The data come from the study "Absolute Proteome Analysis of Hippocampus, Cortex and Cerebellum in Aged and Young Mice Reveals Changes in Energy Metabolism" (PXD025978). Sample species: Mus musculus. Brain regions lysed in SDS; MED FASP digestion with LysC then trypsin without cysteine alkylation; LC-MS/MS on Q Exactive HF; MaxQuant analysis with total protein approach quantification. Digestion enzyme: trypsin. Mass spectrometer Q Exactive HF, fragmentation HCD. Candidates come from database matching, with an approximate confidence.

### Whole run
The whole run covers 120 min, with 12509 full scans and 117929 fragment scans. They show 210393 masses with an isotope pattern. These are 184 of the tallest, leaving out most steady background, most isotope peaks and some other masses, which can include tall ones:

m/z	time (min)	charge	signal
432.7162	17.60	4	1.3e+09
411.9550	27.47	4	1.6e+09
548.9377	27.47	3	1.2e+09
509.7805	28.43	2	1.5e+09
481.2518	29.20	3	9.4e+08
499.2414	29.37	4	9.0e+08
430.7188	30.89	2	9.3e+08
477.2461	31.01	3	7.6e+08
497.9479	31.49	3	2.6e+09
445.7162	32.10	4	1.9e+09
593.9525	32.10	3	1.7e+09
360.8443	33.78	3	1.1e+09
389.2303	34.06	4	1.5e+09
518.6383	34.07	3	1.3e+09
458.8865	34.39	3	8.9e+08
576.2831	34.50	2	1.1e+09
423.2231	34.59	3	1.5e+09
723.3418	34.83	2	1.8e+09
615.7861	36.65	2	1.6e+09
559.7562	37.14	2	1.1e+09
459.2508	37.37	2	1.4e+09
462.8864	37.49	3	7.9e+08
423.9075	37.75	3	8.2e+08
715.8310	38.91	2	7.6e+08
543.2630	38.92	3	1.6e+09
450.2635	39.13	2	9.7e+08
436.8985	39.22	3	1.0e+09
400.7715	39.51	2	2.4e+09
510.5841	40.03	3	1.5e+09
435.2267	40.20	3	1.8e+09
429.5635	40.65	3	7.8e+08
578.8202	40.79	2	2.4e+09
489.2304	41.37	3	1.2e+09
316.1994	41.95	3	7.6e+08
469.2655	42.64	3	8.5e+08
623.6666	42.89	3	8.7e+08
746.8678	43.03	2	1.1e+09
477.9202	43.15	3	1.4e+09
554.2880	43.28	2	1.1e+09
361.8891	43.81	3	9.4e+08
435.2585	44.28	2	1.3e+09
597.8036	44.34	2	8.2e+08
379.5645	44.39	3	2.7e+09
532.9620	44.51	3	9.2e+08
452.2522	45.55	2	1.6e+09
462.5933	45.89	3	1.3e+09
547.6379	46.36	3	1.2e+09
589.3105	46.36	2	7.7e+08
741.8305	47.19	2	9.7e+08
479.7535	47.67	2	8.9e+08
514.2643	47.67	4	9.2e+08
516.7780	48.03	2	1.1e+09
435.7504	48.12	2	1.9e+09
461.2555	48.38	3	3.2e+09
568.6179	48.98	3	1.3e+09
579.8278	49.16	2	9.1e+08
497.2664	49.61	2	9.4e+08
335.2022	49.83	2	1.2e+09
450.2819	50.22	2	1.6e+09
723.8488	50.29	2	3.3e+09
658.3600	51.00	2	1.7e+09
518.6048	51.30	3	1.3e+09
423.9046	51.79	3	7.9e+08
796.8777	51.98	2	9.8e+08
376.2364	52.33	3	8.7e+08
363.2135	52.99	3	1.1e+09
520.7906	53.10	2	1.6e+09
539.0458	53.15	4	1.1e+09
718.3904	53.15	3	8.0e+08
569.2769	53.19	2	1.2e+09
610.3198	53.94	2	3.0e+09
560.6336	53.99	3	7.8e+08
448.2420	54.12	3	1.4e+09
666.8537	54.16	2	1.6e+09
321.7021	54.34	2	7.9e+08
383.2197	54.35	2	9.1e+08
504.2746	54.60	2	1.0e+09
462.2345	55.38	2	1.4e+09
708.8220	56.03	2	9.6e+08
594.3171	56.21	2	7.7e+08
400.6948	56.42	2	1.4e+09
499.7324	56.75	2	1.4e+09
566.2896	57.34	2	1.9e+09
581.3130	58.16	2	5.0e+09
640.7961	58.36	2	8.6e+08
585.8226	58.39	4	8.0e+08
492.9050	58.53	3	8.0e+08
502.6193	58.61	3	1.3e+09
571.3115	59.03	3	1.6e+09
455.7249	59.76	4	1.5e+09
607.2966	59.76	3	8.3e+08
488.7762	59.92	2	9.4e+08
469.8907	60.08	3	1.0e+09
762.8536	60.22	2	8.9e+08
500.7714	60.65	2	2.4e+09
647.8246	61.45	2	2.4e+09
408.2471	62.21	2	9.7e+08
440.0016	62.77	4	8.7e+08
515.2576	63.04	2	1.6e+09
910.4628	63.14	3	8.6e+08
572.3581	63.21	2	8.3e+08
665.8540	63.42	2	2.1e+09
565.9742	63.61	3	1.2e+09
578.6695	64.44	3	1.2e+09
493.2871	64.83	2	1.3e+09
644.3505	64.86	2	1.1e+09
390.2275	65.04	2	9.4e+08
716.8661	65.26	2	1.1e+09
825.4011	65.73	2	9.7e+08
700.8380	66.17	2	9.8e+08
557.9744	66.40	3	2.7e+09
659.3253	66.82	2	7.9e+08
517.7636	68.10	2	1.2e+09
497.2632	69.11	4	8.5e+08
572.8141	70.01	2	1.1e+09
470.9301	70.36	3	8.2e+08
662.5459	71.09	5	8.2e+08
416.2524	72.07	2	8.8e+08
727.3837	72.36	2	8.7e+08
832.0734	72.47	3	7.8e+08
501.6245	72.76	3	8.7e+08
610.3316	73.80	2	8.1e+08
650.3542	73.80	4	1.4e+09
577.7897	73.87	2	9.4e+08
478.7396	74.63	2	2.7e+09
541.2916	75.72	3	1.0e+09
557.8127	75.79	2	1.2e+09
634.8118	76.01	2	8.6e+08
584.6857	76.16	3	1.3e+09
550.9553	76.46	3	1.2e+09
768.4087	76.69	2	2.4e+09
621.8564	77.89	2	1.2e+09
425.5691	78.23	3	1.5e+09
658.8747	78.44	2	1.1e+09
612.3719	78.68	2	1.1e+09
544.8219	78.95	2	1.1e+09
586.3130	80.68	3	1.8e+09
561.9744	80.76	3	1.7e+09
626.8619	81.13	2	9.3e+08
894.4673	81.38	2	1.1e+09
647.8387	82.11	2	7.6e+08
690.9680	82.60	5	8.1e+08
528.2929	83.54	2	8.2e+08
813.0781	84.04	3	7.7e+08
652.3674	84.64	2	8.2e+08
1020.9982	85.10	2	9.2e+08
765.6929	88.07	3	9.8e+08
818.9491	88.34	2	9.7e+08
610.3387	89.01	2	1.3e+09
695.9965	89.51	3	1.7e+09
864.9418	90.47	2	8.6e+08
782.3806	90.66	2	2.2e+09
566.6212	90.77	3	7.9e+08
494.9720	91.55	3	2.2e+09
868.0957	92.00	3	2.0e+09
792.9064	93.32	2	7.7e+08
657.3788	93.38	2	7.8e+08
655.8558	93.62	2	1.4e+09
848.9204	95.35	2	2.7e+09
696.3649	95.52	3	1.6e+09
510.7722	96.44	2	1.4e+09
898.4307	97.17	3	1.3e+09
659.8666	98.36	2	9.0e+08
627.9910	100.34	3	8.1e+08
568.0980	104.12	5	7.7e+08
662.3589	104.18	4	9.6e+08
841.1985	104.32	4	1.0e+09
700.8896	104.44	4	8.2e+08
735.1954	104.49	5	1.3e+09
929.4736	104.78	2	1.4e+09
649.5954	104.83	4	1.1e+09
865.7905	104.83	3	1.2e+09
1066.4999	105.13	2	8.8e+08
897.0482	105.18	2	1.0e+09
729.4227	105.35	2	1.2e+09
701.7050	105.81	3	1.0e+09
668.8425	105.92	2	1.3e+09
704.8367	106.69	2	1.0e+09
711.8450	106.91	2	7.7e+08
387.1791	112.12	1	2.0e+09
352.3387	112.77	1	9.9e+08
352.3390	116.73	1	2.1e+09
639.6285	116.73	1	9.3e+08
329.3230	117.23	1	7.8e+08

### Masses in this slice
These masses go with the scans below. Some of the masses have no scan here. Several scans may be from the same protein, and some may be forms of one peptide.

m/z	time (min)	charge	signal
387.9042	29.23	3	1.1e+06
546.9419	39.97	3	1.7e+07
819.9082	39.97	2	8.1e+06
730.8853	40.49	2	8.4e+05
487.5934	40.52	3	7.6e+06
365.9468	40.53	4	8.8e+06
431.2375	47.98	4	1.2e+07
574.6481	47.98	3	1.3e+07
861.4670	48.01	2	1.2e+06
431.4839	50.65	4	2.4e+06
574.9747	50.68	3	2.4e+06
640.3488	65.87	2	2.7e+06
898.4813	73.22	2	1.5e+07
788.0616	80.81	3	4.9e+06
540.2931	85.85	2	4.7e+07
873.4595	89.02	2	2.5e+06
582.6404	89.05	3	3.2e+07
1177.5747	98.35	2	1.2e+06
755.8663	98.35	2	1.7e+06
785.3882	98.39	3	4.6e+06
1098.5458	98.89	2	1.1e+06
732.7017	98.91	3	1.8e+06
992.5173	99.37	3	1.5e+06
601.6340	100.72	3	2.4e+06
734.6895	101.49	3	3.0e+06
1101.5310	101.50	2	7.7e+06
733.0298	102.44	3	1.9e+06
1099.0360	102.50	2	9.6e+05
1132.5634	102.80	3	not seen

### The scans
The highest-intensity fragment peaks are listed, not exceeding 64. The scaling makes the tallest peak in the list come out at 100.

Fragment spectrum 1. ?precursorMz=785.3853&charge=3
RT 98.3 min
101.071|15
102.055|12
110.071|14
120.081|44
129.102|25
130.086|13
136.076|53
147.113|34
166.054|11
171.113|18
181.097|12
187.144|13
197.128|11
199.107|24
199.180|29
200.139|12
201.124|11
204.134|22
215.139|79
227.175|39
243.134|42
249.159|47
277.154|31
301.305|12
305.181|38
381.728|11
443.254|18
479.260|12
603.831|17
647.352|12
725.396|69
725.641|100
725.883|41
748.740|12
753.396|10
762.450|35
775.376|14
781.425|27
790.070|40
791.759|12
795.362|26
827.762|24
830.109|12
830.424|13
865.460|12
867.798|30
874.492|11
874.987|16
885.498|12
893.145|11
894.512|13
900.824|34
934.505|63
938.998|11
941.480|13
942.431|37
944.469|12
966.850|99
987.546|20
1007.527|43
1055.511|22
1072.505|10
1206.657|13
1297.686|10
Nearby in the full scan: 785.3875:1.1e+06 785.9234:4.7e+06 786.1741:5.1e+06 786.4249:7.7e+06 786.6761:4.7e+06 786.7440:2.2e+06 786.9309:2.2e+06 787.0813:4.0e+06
Leading candidate: ILIADSNNQCVQIFSNDGQFK (confidence 0.90)
Ions assigned: 101.071 (imm Q) | 120.081 (imm F) | 129.102 (y1-H2O) | 130.086 (y1-NH3) | 147.113 (y1) | 199.180 (a2) | 227.175 (b2) | 277.154 (y2-NH3) | 479.260 (y4) | 795.362 (y7) | 942.431 (y8) | 1055.511 (y9) | 1072.505 (b10)

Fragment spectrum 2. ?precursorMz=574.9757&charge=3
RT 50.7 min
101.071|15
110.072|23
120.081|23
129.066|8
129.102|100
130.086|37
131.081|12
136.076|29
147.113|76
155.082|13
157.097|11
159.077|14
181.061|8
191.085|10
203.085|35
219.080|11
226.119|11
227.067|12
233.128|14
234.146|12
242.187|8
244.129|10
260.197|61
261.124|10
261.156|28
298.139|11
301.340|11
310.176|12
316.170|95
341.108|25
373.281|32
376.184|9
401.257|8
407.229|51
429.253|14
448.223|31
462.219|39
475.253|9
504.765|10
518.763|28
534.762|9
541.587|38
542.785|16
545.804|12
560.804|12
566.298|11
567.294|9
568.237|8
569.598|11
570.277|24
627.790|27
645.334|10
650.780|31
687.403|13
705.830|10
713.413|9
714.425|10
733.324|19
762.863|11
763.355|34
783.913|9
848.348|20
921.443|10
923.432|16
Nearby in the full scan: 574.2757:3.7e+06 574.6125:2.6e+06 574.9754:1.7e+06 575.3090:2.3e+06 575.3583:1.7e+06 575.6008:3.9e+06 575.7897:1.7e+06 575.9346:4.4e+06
Leading candidate: GVSVDRN[Deamidated]GHIIVVDNK (confidence 0.90)
Ions assigned: 110.072 (imm H) | 129.102 (a2) | 130.086 (y1-NH3) | 131.081 (y2++) | 147.113 (y1) | 157.097 (b2) | 226.119 (b3-H2O) | 244.129 (b3) | 261.156 (y2) | 376.184 (y3) | 462.219 (b9++) | 475.253 (y4) | 518.763 (b10++) | 566.298 (b11-H2O++) | 687.403 (y6) | 783.913 (y14++) | 923.432 (b9)

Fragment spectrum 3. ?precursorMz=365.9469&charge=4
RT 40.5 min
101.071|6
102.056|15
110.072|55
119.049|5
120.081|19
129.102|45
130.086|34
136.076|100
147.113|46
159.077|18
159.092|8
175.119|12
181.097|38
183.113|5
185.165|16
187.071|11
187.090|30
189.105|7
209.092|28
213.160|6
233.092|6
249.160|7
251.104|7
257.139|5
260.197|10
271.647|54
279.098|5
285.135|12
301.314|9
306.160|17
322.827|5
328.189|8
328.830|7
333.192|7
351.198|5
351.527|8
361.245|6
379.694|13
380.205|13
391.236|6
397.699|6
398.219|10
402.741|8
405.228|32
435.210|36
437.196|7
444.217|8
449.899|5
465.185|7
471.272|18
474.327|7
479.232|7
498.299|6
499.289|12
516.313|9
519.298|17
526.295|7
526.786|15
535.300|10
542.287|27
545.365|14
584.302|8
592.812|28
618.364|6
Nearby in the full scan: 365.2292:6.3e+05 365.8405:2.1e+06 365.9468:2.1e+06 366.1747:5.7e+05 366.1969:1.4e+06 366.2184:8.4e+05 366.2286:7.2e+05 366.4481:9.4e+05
Leading candidate: LYDQHIRGSPFK (confidence 0.99)
Ions assigned: 101.071 (imm Q) | 110.072 (imm H) | 120.081 (imm F) | 129.102 (y1-H2O) | 130.086 (y1-NH3) | 136.076 (imm Y) | 147.113 (y1) | 249.160 (a2) | 391.236 (y3) | 398.219 (internal RGSP) | 402.741 (y7++) | 449.899 (y11+++) | 471.272 (y8++) | 526.295 (y9-H2O++) | 526.786 (y9-NH3++) | 535.300 (y9++) | 584.302 (b10++) | 592.812 (y10++)

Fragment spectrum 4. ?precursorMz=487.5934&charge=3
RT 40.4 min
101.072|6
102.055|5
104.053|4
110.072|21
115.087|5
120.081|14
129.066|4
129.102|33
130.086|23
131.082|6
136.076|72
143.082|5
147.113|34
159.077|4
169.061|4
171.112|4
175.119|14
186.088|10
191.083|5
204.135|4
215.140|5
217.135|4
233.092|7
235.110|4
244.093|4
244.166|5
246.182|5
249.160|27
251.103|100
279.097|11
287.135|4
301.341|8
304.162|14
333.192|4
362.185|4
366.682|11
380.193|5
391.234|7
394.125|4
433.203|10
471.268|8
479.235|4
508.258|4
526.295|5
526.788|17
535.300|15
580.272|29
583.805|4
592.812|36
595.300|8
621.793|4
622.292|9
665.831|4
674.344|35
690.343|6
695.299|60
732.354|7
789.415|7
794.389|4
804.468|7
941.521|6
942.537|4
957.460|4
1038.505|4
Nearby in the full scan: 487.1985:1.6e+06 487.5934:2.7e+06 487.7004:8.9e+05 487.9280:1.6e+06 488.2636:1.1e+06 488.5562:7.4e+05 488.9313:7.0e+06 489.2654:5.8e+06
Same neutral mass as scan 3, in a different charge state and at about the same time. Recurring here: scan 3's y1, y3, y8++, y9++ and y10++.
Leading candidate: LYDQHIRGSPFK (confidence 0.99)
Ions assigned: 101.072 (imm Q) | 110.072 (imm H) | 120.081 (imm F) | 129.102 (y1-H2O) | 130.086 (y1-NH3) | 136.076 (imm Y) | 147.113 (y1) | 244.093 (internal DQ) | 249.160 (a2) | 391.234 (y3) | 471.268 (y8++) | 526.295 (y9-H2O++) | 526.788 (y9-NH3++) | 535.300 (y9++) | 583.805 (y10-H2O++) | 592.812 (y10++) | 665.831 (y11-NH3++) | 674.344 (y11++) | 804.468 (y7) | 941.521 (y8)
Another precursor seems to contribute: DYDFEER, charge 2, m/z 487.20; its peaks: 175.119 (y1) | 279.097 (b2) | 304.162 (y2) | 394.125 (b3) | 433.203 (y3) | 580.272 (y4) | 695.299 (y5)

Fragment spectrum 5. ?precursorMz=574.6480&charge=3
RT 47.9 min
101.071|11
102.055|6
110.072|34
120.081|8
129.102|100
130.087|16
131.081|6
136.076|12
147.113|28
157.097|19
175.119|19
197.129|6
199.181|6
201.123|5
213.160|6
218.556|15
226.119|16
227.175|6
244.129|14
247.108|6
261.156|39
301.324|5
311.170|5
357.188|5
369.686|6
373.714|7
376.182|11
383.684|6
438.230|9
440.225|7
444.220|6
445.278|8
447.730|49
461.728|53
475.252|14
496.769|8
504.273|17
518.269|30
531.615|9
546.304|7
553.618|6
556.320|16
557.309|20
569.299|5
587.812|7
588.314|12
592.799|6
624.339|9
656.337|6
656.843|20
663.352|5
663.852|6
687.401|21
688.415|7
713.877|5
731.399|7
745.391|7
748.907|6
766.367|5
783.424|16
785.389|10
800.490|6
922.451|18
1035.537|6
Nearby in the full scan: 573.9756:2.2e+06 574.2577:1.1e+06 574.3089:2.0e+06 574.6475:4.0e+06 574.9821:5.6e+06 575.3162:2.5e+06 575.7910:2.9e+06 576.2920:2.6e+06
Relative to scan 2, this peptide measures about 0.98 Da lighter. Shared peaks include scan 2's b2, b3, y1, y2, y2++, y3, y4 and y6. Shifted by that mass, divided by the ion's charge: scan 2's b9 to 922.451, b9++ to 461.728, b10++ to 518.269, y14++ to 783.424.
Leading candidate: GVSVDRNGHIIVVDNK (confidence 0.99)
Ions assigned: 110.072 (imm H) | 129.102 (a2) | 130.087 (y1-NH3) | 131.081 (y2++) | 147.113 (y1) | 157.097 (b2) | 199.181 (internal II-CO) | 213.160 (internal IV) | 226.119 (b3-H2O) | 227.175 (internal II) | 244.129 (b3) | 261.156 (y2) | 376.182 (y3) | 461.728 (b9++) | 475.252 (y4) | 518.269 (b10++) | 624.339 (b12++) | 687.401 (y6) | 731.399 (b14++) | 783.424 (y14++) | 785.389 (b8) | 800.490 (y7) | 922.451 (b9) | 1035.537 (b10)

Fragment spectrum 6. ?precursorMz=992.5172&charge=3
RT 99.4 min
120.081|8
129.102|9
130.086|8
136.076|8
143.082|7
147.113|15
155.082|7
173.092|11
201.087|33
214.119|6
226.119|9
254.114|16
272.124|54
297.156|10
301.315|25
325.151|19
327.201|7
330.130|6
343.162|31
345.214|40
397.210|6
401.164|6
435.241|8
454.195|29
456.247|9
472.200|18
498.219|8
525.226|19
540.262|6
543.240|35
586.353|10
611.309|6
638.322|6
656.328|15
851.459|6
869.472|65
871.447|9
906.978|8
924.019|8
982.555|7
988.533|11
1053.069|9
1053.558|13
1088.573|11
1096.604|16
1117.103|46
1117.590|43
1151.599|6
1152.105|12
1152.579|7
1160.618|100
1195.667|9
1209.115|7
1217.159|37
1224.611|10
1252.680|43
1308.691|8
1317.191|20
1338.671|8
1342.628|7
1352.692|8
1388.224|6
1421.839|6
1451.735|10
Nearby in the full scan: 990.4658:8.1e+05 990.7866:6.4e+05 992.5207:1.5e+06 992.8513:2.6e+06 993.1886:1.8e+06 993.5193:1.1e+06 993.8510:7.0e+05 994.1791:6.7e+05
Leading candidate: EAAAEAISGAEEGRPDLLVNLPGELQPTK (confidence 0.99)
Ions assigned: 129.102 (y1-H2O) | 130.086 (y1-NH3) | 143.082 (internal AA) | 147.113 (y1) | 155.082 (internal PG) | 173.092 (a2) | 201.087 (b2) | 214.119 (internal VN) | 226.119 (internal QP) | 254.114 (b3-H2O) | 272.124 (b3) | 325.151 (b4-H2O) | 327.201 (y3-H2O) | 330.130 (internal AEE) | 343.162 (b4) | 345.214 (y3) | 397.210 (internal LPGE) | 435.241 (y8++) | 454.195 (b5-H2O) | 456.247 (y4-NH3) | 472.200 (b5) | 525.226 (b6-H2O) | 543.240 (b6) | 586.353 (y5) | 638.322 (b7-H2O) | 656.328 (b7) | 851.459 (y8-H2O) | 869.472 (y8) | 924.019 (y17++) | 982.555 (y9) | 988.533 (y18++) | 1053.069 (y19++) | 1088.573 (y20++) | 1096.604 (y10) | 1117.103 (y21++) | 1151.599 (y22-H2O++) | 1152.105 (y22-NH3++) | 1160.618 (y22++) | 1195.667 (y11) | 1217.159 (y23++) | 1252.680 (y24++) | 1308.691 (y25-NH3++) | 1317.191 (y25++) | 1342.628 (b14) | 1352.692 (y26++) | 1388.224 (y27++) | 1421.839 (y13)

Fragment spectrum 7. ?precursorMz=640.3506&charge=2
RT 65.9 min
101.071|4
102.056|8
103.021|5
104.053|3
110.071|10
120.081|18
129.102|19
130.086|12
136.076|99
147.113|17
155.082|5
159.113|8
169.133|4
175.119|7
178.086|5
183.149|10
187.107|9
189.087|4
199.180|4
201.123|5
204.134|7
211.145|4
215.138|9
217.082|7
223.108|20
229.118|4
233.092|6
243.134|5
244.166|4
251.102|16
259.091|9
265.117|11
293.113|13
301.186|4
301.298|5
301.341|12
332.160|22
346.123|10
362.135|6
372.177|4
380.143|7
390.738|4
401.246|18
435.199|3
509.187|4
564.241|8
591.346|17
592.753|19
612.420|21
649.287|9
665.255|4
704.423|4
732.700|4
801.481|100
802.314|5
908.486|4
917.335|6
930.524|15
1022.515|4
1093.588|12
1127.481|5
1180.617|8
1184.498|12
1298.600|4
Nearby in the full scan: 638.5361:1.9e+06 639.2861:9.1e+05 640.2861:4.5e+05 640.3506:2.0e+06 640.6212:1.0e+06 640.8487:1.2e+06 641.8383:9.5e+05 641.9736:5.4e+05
Leading candidate: VSYEPITTTLR (confidence 0.99)
Ions assigned: 102.056 (imm E) | 136.076 (imm Y) | 159.113 (a2) | 175.119 (y1) | 183.149 (internal PI-CO) | 187.107 (b2) | 211.145 (internal PI) | 215.138 (internal IT) | 265.117 (internal YE-CO) | 293.113 (internal YE) | 332.160 (b3-H2O) | 401.246 (y7++) | 591.346 (y5) | 704.423 (y6) | 801.481 (y7) | 930.524 (y8) | 1093.588 (y9) | 1180.617 (y10)
Another precursor seems to contribute: YSEEILGPLDHDDQCGK, charge 3, m/z 640.29; its peaks: 147.113 (y1) | 204.134 (y2) | 251.102 (b2) | 380.143 (b3) | 435.199 (y4) | 509.187 (b4) | 665.255 (y6) | 802.314 (y7) | 917.335 (y8) | 1127.481 (y10) | 1184.498 (y11)

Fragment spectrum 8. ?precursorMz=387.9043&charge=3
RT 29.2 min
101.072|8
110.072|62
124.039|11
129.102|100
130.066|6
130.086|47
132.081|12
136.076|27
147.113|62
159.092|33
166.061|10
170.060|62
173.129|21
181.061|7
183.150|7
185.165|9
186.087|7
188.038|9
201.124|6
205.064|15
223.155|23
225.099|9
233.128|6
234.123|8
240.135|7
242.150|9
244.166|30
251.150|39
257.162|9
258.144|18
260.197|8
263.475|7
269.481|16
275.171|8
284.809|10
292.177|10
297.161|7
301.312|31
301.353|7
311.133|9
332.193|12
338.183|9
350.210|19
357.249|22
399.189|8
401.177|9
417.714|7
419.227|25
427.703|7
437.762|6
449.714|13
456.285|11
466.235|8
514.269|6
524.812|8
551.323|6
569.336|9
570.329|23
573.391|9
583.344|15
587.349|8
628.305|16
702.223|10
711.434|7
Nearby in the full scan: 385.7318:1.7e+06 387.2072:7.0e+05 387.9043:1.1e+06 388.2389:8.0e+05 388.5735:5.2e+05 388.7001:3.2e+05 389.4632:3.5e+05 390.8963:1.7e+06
Leading candidate: LHSLKPEPLK (confidence 0.99)
Ions assigned: 110.072 (imm H) | 129.102 (y1-H2O) | 130.086 (y1-NH3) | 147.113 (y1) | 223.155 (a2) | 251.150 (b2) | 260.197 (y2) | 292.177 (y5++) | 338.183 (b3) | 350.210 (y9+++) | 357.249 (y3) | 456.285 (y8++) | 524.812 (y9++) | 583.344 (y5) | 711.434 (y6)

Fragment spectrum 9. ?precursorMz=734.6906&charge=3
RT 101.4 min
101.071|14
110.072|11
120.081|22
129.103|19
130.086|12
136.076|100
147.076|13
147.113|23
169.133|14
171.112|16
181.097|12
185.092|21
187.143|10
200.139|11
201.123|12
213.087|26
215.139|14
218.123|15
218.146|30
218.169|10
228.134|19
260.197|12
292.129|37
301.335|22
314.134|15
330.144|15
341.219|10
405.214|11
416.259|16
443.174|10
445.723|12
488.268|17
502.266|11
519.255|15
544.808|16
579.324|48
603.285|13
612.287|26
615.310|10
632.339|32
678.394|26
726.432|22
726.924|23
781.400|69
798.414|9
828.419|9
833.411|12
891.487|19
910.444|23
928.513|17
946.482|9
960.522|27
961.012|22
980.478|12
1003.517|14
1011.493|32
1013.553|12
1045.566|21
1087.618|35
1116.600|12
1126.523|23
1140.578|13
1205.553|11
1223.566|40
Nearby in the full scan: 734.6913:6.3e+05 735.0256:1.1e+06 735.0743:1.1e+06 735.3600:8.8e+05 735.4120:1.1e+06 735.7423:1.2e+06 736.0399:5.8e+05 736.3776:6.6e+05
Leading candidate: YQLNLPSYPDTECVYRLQ (confidence 0.99)
Ions assigned: 101.071 (imm Q) | 136.076 (imm Y) | 147.076 (y1) | 185.092 (internal PS) | 200.139 (internal LN-CO) | 213.087 (internal PD) | 228.134 (internal LN) | 292.129 (b2) | 314.134 (internal PDT) | 341.219 (internal LNL) | 405.214 (b3) | 416.259 (y3) | 443.174 (internal PDTE) | 519.255 (b4) | 579.324 (y4) | 603.285 (y10-H2O++) | 612.287 (y10++) | 615.310 (b5-NH3) | 632.339 (b5) | 678.394 (y5) | 781.400 (y6) | 798.414 (b7-H2O) | 910.444 (y7) | 1011.493 (y8) | 1126.523 (y9) | 1205.553 (y10-H2O) | 1223.566 (y10)

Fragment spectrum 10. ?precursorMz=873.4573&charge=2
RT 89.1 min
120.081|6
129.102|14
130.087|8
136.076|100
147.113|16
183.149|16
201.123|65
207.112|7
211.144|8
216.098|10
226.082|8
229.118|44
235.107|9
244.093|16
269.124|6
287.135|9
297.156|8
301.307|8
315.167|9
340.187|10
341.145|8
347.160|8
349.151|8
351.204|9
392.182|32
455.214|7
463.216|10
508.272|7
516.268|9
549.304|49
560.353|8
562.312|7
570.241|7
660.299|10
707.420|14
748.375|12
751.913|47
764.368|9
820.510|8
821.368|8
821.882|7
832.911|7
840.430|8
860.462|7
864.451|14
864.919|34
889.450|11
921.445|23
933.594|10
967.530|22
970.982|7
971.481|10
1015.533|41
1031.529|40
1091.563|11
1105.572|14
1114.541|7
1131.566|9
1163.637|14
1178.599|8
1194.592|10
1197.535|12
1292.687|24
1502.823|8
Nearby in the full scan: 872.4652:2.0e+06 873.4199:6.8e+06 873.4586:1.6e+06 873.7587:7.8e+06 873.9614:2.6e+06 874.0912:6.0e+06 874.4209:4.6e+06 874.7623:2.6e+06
Leading candidate: ENPIEDDLIFRVGTK (confidence 0.99)
Ions assigned: 120.081 (imm F) | 129.102 (y1-H2O) | 130.087 (y1-NH3) | 147.113 (y1) | 216.098 (a2) | 226.082 (b2-H2O) | 244.093 (b2) | 340.187 (internal PIE) | 341.145 (b3) | 455.214 (internal PIED) | 560.353 (y5) | 570.241 (internal PIEDD) | 707.420 (y6) | 751.913 (y13++) | 820.510 (y7) | 864.451 (precursor-H2O++) | 933.594 (y8) | 1163.637 (y10) | 1292.687 (y11) | 1502.823 (y13)
Another precursor seems to contribute: DLYANTVLSGGTTMYPGIADRM[Oxidation]QK, charge 3, m/z 873.42; its peaks: 229.118 (b2) | 392.182 (b3) | 463.216 (b4) | 764.368 (y6) | 1031.529 (y9) | 1194.592 (y10)

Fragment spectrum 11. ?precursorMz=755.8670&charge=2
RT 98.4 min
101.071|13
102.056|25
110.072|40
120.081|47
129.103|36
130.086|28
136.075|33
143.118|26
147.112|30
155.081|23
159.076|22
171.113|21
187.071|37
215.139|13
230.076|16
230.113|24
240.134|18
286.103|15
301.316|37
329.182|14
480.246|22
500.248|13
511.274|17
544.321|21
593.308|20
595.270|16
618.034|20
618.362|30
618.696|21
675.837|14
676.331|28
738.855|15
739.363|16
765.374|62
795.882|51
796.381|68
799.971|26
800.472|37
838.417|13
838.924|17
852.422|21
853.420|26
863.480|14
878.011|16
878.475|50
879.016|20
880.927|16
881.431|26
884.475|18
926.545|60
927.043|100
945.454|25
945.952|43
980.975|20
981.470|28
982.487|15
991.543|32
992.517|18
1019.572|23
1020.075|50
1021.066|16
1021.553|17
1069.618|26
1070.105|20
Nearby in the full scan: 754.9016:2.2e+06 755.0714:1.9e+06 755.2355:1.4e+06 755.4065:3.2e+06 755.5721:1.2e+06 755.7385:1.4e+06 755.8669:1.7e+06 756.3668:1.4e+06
Leading candidate: DSTSELLGLDFGEK (confidence 0.90)
Ions assigned: 102.056 (imm E) | 120.081 (imm F) | 129.103 (y1-H2O) | 130.086 (y1-NH3) | 147.112 (y1) | 286.103 (b3-H2O) | 480.246 (y4) | 595.270 (y5) | 765.374 (y7) | 991.543 (y9)

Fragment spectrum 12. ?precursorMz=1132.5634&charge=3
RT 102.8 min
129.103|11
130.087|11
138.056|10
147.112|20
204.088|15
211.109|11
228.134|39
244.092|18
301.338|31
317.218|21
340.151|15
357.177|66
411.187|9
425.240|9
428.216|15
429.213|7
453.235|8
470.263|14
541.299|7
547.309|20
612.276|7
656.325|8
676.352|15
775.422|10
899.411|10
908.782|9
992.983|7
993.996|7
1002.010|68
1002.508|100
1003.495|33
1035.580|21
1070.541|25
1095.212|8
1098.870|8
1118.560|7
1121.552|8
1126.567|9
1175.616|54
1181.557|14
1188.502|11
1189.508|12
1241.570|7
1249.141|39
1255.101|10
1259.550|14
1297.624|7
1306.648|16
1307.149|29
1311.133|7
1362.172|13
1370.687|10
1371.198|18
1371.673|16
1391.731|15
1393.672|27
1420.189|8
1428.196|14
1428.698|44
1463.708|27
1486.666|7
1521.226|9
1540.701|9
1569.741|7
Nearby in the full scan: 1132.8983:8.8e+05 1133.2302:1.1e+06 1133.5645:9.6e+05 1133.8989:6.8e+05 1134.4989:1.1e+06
Leading candidate: LNELADQDFPLHPRENDQLDFIVETEGLK (confidence 0.99)
Ions assigned: 129.103 (y1-H2O) | 130.087 (y1-NH3) | 147.112 (y1) | 211.109 (b2-NH3) | 228.134 (b2) | 244.092 (internal NE) | 317.218 (y3) | 340.151 (b3-NH3) | 357.177 (b3) | 428.216 (internal NELA) | 453.235 (b4-NH3) | 470.263 (b4) | 541.299 (b5) | 547.309 (y5) | 612.276 (internal PREND) | 656.325 (b6) | 676.352 (y6) | 775.422 (y7) | 899.411 (b8) | 1002.010 (y17++) | 1002.508 (y17++ M+1) | 1035.580 (y9) | 1070.541 (y18++) | 1118.560 (y19-NH3++) | 1126.567 (precursor-H2O+++) | 1175.616 (y20++) | 1249.141 (y21++) | 1306.648 (y22++) | 1307.149 (y22++ M+1) | 1311.133 (b22++) | 1362.172 (y23-NH3++) | 1370.687 (y23++) | 1371.198 (y23++ M+1) | 1391.731 (y12) | 1393.672 (b12) | 1428.196 (y24++) | 1428.698 (y24++ M+1) | 1463.708 (y25++)

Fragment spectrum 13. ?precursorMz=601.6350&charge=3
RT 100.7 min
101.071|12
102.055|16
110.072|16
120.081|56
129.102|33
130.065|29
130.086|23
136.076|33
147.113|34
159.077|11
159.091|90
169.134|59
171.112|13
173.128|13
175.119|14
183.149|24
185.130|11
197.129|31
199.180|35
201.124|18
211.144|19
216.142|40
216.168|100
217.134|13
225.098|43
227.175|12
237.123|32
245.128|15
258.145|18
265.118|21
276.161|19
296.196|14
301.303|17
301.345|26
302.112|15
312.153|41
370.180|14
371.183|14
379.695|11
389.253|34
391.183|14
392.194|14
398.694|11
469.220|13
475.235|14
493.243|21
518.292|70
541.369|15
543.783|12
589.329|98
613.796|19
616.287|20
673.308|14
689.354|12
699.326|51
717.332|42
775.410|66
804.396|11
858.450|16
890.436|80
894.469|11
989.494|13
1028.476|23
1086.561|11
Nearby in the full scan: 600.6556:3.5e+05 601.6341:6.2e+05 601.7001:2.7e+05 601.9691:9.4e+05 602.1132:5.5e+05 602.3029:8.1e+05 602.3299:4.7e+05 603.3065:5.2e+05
Leading candidate: SHPFFTPVDWAELTR (confidence 0.99)
Ions assigned: 102.055 (imm E) | 110.072 (imm H) | 120.081 (imm F) | 159.091 (imm W) | 169.134 (internal PV-CO) | 175.119 (y1) | 197.129 (internal PV) | 217.134 (internal PF-CO) | 225.098 (b2) | 245.128 (internal PF) | 302.112 (internal DW) | 312.153 (internal PVD) | 379.695 (y6-NH3++) | 389.253 (y3) | 392.194 (internal PFF) | 398.694 (b7-H2O++) | 469.220 (b4) | 493.243 (internal PFFT) | 518.292 (y4) | 543.783 (y9++) | 589.329 (y5) | 616.287 (b5) | 699.326 (b6-H2O) | 717.332 (b6) | 775.410 (y6) | 890.436 (y7) | 989.494 (y8) | 1028.476 (b9) | 1086.561 (y9)

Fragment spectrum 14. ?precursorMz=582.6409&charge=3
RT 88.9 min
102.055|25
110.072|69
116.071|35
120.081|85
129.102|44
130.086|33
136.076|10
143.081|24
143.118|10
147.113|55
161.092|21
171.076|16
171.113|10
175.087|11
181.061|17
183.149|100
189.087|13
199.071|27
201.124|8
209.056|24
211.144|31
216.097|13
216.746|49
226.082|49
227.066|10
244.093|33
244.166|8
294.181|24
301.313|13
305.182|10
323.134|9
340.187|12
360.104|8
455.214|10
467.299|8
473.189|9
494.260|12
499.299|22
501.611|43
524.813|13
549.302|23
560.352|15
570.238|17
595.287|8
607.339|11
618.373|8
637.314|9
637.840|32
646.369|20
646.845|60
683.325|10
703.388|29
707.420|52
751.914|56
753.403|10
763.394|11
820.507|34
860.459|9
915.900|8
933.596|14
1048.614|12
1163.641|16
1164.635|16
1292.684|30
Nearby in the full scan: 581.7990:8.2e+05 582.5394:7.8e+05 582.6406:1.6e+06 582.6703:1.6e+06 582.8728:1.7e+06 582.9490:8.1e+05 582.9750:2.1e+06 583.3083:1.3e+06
The same neutral mass as scan 10, in a different charge state and at about the same time. The peaks in common include that scan's y1, y5, y6, y7, y8, y10, y11 and y13++.
Leading candidate: ENPIEDDLIFRVGTK (confidence 0.99)
Ions assigned: 102.055 (a1) | 116.071 (y2-NH3++) | 120.081 (imm F) | 129.102 (y1-H2O) | 130.086 (y1-NH3) | 147.113 (y1) | 183.149 (internal PI-CO) | 211.144 (internal PI) | 216.097 (a2) | 226.082 (b2-H2O) | 227.066 (b2-NH3) | 244.093 (b2) | 305.182 (y3) | 323.134 (b3-H2O) | 340.187 (internal PIE) | 360.104 (internal EDD) | 455.214 (internal PIED) | 467.299 (y8++) | 473.189 (internal IEDD) | 501.611 (y13+++) | 524.813 (y9++) | 560.352 (y5) | 570.238 (internal PIEDD) | 637.840 (y11-H2O++) | 646.845 (y11++) | 683.325 (internal PIEDDL) | 703.388 (y12++) | 707.420 (y6) | 751.914 (y13++) | 820.507 (y7) | 933.596 (y8) | 1048.614 (y9) | 1163.641 (y10) | 1164.635 (y10 M+1) | 1292.684 (y11)

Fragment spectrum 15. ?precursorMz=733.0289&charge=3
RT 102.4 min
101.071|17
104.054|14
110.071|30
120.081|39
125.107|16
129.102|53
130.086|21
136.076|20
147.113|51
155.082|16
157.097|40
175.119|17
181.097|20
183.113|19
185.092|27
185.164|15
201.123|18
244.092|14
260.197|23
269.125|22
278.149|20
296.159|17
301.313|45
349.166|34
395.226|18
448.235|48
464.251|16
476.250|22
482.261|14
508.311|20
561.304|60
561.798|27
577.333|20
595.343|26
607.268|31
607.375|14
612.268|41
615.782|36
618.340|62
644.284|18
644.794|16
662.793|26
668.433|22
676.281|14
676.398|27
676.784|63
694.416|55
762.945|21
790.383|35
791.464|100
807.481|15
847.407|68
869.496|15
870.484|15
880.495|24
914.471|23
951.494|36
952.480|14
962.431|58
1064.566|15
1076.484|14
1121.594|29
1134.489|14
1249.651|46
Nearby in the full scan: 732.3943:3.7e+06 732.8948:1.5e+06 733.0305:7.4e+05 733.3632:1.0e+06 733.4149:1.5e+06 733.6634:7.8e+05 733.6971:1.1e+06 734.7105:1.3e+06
Leading candidate: SPPTVLVICGPGNN[Deamidated]GGDGLVCAR (confidence 0.98)
Ions assigned: 157.097 (a2) | 175.119 (y1) | 185.092 (b2) | 269.125 (internal PGN) | 278.149 (internal PPT-H2O) | 296.159 (internal PPT) | 349.166 (y3) | 395.226 (internal PPTV) | 448.235 (y4) | 464.251 (b5-H2O) | 482.261 (b5) | 508.311 (internal PPTVL) | 577.333 (b6-H2O) | 595.343 (b6) | 607.268 (y13-NH3++) | 615.782 (y13++) | 618.340 (y6) | 644.284 (y14++) | 676.398 (b7-H2O) | 694.416 (b7) | 790.383 (y8) | 847.407 (y9) | 962.431 (y10) | 1064.566 (b11) | 1076.484 (y11) | 1121.594 (b12)

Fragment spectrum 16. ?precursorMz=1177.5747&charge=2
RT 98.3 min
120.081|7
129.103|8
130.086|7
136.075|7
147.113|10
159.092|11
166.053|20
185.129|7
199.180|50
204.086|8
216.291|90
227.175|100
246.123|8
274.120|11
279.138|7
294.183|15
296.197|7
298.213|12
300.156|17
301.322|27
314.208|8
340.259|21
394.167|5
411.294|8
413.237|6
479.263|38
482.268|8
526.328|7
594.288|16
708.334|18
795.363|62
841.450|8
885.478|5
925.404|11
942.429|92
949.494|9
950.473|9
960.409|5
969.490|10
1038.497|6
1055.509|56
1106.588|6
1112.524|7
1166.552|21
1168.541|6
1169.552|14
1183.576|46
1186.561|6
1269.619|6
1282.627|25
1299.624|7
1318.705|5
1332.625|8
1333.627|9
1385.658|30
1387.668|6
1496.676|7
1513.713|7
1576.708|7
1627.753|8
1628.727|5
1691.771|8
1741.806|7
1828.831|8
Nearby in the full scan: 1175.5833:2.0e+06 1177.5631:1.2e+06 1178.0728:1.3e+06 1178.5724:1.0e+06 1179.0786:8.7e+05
The same neutral mass as scan 1, at another charge and at about the same time. Recurring here: scan 1's b2, y1, y4, y7, y8 and y9.
Leading candidate: ILIADSNNQCVQIFSNDGQFK (confidence 0.99)
Ions assigned: 120.081 (imm F) | 129.103 (y1-H2O) | 130.086 (y1-NH3) | 147.113 (y1) | 185.129 (internal IA) | 199.180 (a2) | 227.175 (b2) | 294.183 (y2) | 298.213 (internal LIA) | 300.156 (internal IAD) | 340.259 (b3) | 411.294 (b4) | 413.237 (internal LIAD) | 479.263 (y4) | 526.328 (b5) | 594.288 (y5) | 708.334 (y6) | 795.363 (y7) | 841.450 (b8) | 925.404 (y8-NH3) | 942.429 (y8) | 969.490 (b9) | 1038.497 (y9-NH3) | 1055.509 (y9) | 1112.524 (y20-NH3++) | 1166.552 (y10-NH3) | 1183.576 (y10) | 1282.627 (y11) | 1299.624 (b12) | 1385.658 (y12) | 1496.676 (y13-NH3) | 1513.713 (y13) | 1627.753 (y14) | 1741.806 (y15) | 1828.831 (y16)

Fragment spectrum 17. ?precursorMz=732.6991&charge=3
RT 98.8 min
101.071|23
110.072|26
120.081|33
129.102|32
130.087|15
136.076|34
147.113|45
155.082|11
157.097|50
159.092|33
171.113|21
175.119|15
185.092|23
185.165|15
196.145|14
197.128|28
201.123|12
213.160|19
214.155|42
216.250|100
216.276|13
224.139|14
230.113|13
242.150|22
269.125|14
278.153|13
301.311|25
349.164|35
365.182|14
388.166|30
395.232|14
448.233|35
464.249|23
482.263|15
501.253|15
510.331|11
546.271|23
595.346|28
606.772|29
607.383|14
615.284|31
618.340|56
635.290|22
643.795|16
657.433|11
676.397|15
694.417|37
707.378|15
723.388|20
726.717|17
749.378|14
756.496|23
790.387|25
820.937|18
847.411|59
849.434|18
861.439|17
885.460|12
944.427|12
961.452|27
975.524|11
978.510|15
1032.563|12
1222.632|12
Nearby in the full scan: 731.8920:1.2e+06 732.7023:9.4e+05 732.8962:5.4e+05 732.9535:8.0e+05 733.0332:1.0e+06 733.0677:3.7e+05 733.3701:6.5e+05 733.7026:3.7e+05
Against scan 15, this peptide measures about 0.99 Da lighter. Shared peaks include scan 15's b6, b7, y1, y3, y4, y6, y8 and y9. Moved by the same mass, divided by the ion's charge: that scan's y10 to 961.452, y13++ to 615.284, y14++ to 643.795.
Leading candidate: SPPTVLVICGPGNNGGDGLVCAR (confidence 0.99)
Ions assigned: 157.097 (a2) | 175.119 (y1) | 185.092 (b2) | 269.125 (internal PGN) | 349.164 (y3) | 365.182 (b4-H2O) | 395.232 (internal PPTV) | 448.233 (y4) | 464.249 (b5-H2O) | 482.263 (b5) | 510.331 (internal PTVLV) | 595.346 (b6) | 606.772 (y13-NH3++) | 607.383 (internal PPTVLV) | 615.284 (y13++) | 618.340 (y6) | 635.290 (y14-NH3++) | 643.795 (y14++) | 676.397 (b7-H2O) | 694.417 (b7) | 790.387 (y8) | 847.411 (y9) | 944.427 (y10-NH3) | 961.452 (y10)

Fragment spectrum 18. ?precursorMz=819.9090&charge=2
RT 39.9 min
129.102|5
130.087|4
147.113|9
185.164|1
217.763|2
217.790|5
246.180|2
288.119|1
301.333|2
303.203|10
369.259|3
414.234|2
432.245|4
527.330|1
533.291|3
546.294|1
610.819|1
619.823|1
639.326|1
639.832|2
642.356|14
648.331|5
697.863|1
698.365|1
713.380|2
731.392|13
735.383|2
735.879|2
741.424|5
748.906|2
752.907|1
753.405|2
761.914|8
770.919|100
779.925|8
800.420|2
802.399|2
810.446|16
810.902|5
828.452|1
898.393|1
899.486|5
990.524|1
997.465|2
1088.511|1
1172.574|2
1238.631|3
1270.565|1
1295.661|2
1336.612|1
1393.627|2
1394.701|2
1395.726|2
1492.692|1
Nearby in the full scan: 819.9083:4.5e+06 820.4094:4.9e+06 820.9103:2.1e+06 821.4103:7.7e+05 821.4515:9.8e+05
Leading candidate: VIRSADVS[Phospho]PTTEGVK (confidence 0.98)
Ions assigned: 129.102 (y1-H2O) | 130.087 (y1-NH3) | 147.113 (y1) | 185.164 (a2) | 246.180 (y2) | 288.119 (internal TEG) | 303.203 (y3) | 369.259 (b3) | 414.234 (y4-H2O) | 432.245 (y4) | 527.330 (b5) | 533.291 (y5) | 619.823 (b12-H3PO4++) | 642.356 (b6) | 648.331 (b13-H3PO4++) | 697.863 (b14-H3PO4++) | 698.365 (b14-H3PO4++ M+1) | 713.380 (y7-H2O) | 731.392 (y7) | 741.424 (b7) | 770.919 (precursor-H3PO4++) | 800.420 (y8-H3PO4) | 810.446 (b8-H3PO4) | 810.902 (precursor-H2O++) | 898.393 (y8) | 899.486 (y9-H3PO4) | 997.465 (y9) | 1088.511 (b10-H2O) | 1172.574 (y12-H3PO4) | 1238.631 (b12-H3PO4) | 1270.565 (y12) | 1295.661 (b13-H3PO4) | 1336.612 (b12) | 1393.627 (b13) | 1492.692 (b14)

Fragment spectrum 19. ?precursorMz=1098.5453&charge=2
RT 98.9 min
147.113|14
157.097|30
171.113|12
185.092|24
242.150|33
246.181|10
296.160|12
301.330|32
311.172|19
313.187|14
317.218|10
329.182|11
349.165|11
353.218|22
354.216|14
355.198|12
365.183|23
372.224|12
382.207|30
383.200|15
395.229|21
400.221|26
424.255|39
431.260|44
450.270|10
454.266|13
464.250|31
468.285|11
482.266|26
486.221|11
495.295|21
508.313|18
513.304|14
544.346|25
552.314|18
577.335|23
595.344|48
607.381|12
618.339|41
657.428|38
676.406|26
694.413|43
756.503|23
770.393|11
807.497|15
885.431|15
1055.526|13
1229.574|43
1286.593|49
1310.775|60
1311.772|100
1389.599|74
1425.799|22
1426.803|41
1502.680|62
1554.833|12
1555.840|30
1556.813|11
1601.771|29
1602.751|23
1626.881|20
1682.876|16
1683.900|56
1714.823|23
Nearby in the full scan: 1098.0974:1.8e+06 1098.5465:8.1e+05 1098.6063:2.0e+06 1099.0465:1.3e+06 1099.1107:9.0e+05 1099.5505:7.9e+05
The same neutral mass as scan 17, in a different charge state and at about the same time. The peaks in common include scan 17's b2, b5, b6, b7, y3 and y6.
Leading candidate: SPPTVLVICGPGNNGGDGLVCAR (confidence 0.90)
Ions assigned: 157.097 (a2) | 185.092 (b2) | 296.160 (internal PPT) | 349.165 (y3) | 365.183 (b4-H2O) | 395.229 (internal PPTV) | 454.266 (a5) | 464.250 (b5-H2O) | 482.266 (b5) | 508.313 (internal PPTVL) | 577.335 (b6-H2O) | 595.344 (b6) | 607.381 (internal PPTVLV) | 618.339 (y6) | 676.406 (b7-H2O) | 694.413 (b7) | 807.497 (b8) | 1229.574 (y13) | 1286.593 (y14) | 1389.599 (y15) | 1502.680 (y16) | 1601.771 (y17) | 1714.823 (y18)

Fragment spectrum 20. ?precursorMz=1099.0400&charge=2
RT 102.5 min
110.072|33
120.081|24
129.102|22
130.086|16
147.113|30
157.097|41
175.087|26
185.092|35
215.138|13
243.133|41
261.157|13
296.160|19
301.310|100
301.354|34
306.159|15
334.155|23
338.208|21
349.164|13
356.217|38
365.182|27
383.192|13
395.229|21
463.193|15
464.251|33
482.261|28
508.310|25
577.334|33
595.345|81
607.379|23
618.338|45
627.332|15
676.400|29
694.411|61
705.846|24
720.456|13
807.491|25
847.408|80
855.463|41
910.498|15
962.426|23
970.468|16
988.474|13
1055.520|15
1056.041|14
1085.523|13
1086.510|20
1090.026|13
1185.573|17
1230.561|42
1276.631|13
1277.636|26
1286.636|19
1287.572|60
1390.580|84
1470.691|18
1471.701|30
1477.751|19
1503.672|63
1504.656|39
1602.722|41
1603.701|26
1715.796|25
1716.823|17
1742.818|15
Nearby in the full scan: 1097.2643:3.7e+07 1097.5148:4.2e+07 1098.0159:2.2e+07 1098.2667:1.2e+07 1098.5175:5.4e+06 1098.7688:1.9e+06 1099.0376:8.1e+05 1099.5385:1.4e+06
The same neutral mass as scan 15, at another charge and at about the same time. Recurring here: scan 15's b2, b5, b6, b7, y3, y6, y9 and y10.
Leading candidate: SPPTVLVICGPGNN[Deamidated]GGDGLVCAR (confidence 0.98)
Ions assigned: 157.097 (a2) | 185.092 (b2) | 296.160 (internal PPT) | 349.164 (y3) | 365.182 (b4-H2O) | 383.192 (b4) | 395.229 (internal PPTV) | 464.251 (b5-H2O) | 482.261 (b5) | 508.310 (internal PPTVL) | 577.334 (b6-H2O) | 595.345 (b6) | 607.379 (internal PPTVLV) | 618.338 (y6) | 676.400 (b7-H2O) | 694.411 (b7) | 807.491 (b8) | 847.408 (y9) | 910.498 (b9) | 962.426 (y10) | 1055.520 (y22++) | 1090.026 (precursor-H2O++) | 1230.561 (y13) | 1287.572 (y14) | 1390.580 (y15) | 1503.672 (y16) | 1602.722 (y17) | 1715.796 (y18)

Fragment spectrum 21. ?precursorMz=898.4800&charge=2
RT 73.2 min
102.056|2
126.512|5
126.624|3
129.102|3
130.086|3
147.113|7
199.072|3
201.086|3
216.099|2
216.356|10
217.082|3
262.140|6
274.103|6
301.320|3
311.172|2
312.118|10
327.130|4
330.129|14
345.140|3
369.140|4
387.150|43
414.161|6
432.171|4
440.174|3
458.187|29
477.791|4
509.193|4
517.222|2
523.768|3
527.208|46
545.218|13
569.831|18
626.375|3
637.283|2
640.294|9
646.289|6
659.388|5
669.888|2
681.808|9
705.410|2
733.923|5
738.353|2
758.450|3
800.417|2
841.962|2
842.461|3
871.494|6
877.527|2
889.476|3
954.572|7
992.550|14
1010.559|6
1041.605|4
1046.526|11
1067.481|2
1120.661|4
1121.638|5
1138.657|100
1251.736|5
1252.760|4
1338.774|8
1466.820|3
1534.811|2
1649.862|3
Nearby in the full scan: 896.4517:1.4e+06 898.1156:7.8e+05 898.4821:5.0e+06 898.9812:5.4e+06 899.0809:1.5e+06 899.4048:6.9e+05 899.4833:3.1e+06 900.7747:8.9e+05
Leading candidate: [Acetyl]-ASEGASIPSPVVRQIDK (confidence 0.99)
Ions assigned: 102.056 (imm E) | 129.102 (y1-H2O) | 130.086 (y1-NH3) | 147.113 (y1) | 199.072 (internal SE-H2O) | 201.086 (b2) | 216.099 (internal GAS) | 217.082 (internal SE) | 262.140 (y2) | 274.103 (internal SEG) | 312.118 (b3-H2O) | 330.129 (b3) | 345.140 (internal SEGA) | 369.140 (b4-H2O) | 387.150 (b4) | 440.174 (b5-H2O) | 458.187 (b5) | 477.791 (y8++) | 517.222 (a6) | 527.208 (b6-H2O) | 545.218 (b6) | 569.831 (y10++) | 626.375 (y11++) | 640.294 (b7-H2O) | 659.388 (y5) | 669.888 (y12++) | 705.410 (y13++) | 733.923 (y14++) | 758.450 (y6) | 841.962 (y16++) | 842.461 (y16++ M+1) | 889.476 (precursor-H2O++) | 954.572 (y8) | 1041.605 (y9) | 1121.638 (y10-NH3) | 1138.657 (y10) | 1251.736 (y11) | 1338.774 (y12) | 1466.820 (y14) | 1534.811 (b15) | 1649.862 (b16)

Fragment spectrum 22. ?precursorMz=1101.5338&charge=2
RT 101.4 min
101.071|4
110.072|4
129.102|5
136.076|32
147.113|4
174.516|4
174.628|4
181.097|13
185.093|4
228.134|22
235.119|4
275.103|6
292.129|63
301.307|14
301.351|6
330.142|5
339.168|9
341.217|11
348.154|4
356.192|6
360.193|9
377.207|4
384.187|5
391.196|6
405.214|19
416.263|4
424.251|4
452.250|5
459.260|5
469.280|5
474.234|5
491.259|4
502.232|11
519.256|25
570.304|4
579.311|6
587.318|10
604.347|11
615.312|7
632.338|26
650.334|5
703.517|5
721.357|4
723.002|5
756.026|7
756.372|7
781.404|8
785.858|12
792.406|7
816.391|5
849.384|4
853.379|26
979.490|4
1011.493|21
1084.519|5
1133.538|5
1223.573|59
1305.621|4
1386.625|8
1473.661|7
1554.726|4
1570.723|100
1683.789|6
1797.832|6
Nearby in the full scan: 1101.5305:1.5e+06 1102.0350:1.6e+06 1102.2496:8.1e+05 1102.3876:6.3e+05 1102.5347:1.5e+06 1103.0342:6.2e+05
Same neutral mass as scan 9, in a different charge state and at about the same time. The peaks in common include scan 9's b2, b3, b4, b5, y3, y6, y8 and y10.
Leading candidate: YQLNLPSYPDTECVYRLQ (confidence 0.99)
Ions assigned: 101.071 (imm Q) | 136.076 (imm Y) | 185.093 (internal PS) | 228.134 (internal LN) | 275.103 (b2-NH3) | 292.129 (b2) | 330.142 (internal PSY-H2O) | 341.217 (internal LNL) | 348.154 (internal PSY) | 356.192 (internal QLN) | 405.214 (b3) | 416.263 (y3) | 469.280 (internal QLNL) | 491.259 (a4) | 502.232 (b4-NH3) | 519.256 (b4) | 604.347 (a5) | 615.312 (b5-NH3) | 632.338 (b5) | 781.404 (y6) | 785.858 (y13++) | 979.490 (b8) | 1011.493 (y8) | 1223.573 (y10) | 1386.625 (y11) | 1473.661 (y12) | 1570.723 (y13) | 1683.789 (y14) | 1797.832 (y15)

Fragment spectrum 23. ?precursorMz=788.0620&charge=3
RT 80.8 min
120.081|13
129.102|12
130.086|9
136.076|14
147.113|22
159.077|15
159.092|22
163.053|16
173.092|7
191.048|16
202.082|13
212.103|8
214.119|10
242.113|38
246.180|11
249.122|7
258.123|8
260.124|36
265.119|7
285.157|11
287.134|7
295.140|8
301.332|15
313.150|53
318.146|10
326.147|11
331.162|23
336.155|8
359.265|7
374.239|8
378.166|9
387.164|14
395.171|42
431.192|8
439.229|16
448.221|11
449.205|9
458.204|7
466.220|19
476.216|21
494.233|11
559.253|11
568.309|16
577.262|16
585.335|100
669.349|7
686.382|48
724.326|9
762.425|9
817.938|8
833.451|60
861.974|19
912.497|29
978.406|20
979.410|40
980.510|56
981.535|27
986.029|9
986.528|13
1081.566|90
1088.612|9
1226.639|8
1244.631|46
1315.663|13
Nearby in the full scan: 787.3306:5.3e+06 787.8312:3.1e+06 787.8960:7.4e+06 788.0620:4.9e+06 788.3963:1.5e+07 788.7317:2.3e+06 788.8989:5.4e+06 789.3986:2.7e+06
Leading candidate: SCSNFTAQALNHGTETEVLLVK (confidence 0.90)
Ions assigned: 120.081 (imm F) | 129.102 (y1-H2O) | 130.086 (y1-NH3) | 147.113 (y1) | 163.053 (a2) | 191.048 (b2) | 246.180 (y2) | 359.265 (y3) | 762.425 (y14++) | 817.938 (y15-NH3++) | 861.974 (y16++) | 912.497 (y17++) | 986.029 (y18++) | 986.528 (y18++ M+1) | 1088.612 (y10)
Another precursor seems to contribute: TGTAYTFFTPNNIK, charge 2, m/z 787.89; its peaks: 159.077 (b2) | 260.124 (b3) | 331.162 (b4) | 374.239 (y3) | 585.335 (y5) | 686.382 (y6) | 833.451 (y7) | 1081.566 (y9) | 1244.631 (y10) | 1315.663 (y11)

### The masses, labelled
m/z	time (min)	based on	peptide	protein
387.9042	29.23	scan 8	LHSLKPEPLK	Rps6kc1
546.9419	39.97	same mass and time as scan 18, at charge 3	VIRSADVS[Phospho]PTTEGVK	Trim2
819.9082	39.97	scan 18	VIRSADVS[Phospho]PTTEGVK	Trim2
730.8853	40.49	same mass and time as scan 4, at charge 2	LYDQHIRGSPFK	Trim2
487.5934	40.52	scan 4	LYDQHIRGSPFK	Trim2
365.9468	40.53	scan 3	LYDQHIRGSPFK	Trim2
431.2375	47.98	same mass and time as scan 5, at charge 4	GVSVDRNGHIIVVDNK	Trim2
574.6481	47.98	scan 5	GVSVDRNGHIIVVDNK	Trim2
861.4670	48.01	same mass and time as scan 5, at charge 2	GVSVDRNGHIIVVDNK	Trim2
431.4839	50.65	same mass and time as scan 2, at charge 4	GVSVDRN[Deamidated]GHIIVVDNK	Trim2
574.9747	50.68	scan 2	GVSVDRN[Deamidated]GHIIVVDNK	Trim2
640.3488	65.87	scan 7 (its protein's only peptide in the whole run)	VSYEPITTTLR	Scn8a (rests on one peptide)
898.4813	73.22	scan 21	[Acetyl]-ASEGASIPSPVVRQIDK	Trim2
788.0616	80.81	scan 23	SCSNFTAQALNHGTETEVLLVK	Trim2
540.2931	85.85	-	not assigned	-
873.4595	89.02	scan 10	ENPIEDDLIFRVGTK	Trim2
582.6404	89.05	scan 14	ENPIEDDLIFRVGTK	Trim2
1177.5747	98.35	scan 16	ILIADSNNQCVQIFSNDGQFK	Trim2
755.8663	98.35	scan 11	DSTSELLGLDFGEK	Rps6kc1
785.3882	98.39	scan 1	ILIADSNNQCVQIFSNDGQFK	Trim2
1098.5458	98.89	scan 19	SPPTVLVICGPGNNGGDGLVCAR	Naxe
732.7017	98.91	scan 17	SPPTVLVICGPGNNGGDGLVCAR	Naxe
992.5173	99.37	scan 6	EAAAEAISGAEEGRPDLLVNLPGELQPTK	Rps6kc1
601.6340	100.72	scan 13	SHPFFTPVDWAELTR	Rps6kc1
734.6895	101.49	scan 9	YQLNLPSYPDTECVYRLQ	Naxe
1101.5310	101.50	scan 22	YQLNLPSYPDTECVYRLQ	Naxe
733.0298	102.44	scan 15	SPPTVLVICGPGNN[Deamidated]GGDGLVCAR	Naxe
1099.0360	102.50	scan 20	SPPTVLVICGPGNN[Deamidated]GGDGLVCAR	Naxe
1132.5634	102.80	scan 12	LNELADQDFPLHPRENDQLDFIVETEGLK	Trim2

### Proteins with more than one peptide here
- Scans 1, 2, 3, 4, 5, 10, 12, 14, 16, 18, 21 and 23: 8 peptides of Tripartite motif-containing protein 2 (Trim2, Q9ESN6). These scans cover residues 2-18, 253-274, 281-309, 407-418, 421-435, 465-479, 500-520 and 580-595 of its 744 residues.
- Scans 6, 8, 11 and 13: 4 peptides of Ribosomal protein S6 kinase delta-1 (Rps6kc1, Q8BLK9). These scans cover residues 601-624, 669-697 and 1042-1056 of its 1056 residues.
- Scans 9, 15, 17, 19, 20 and 22: 2 peptides of NAD(P)H-hydrate epimerase (Naxe, Q8K4Z3). These scans cover residues 101-123 and 265-282 of its 282 residues.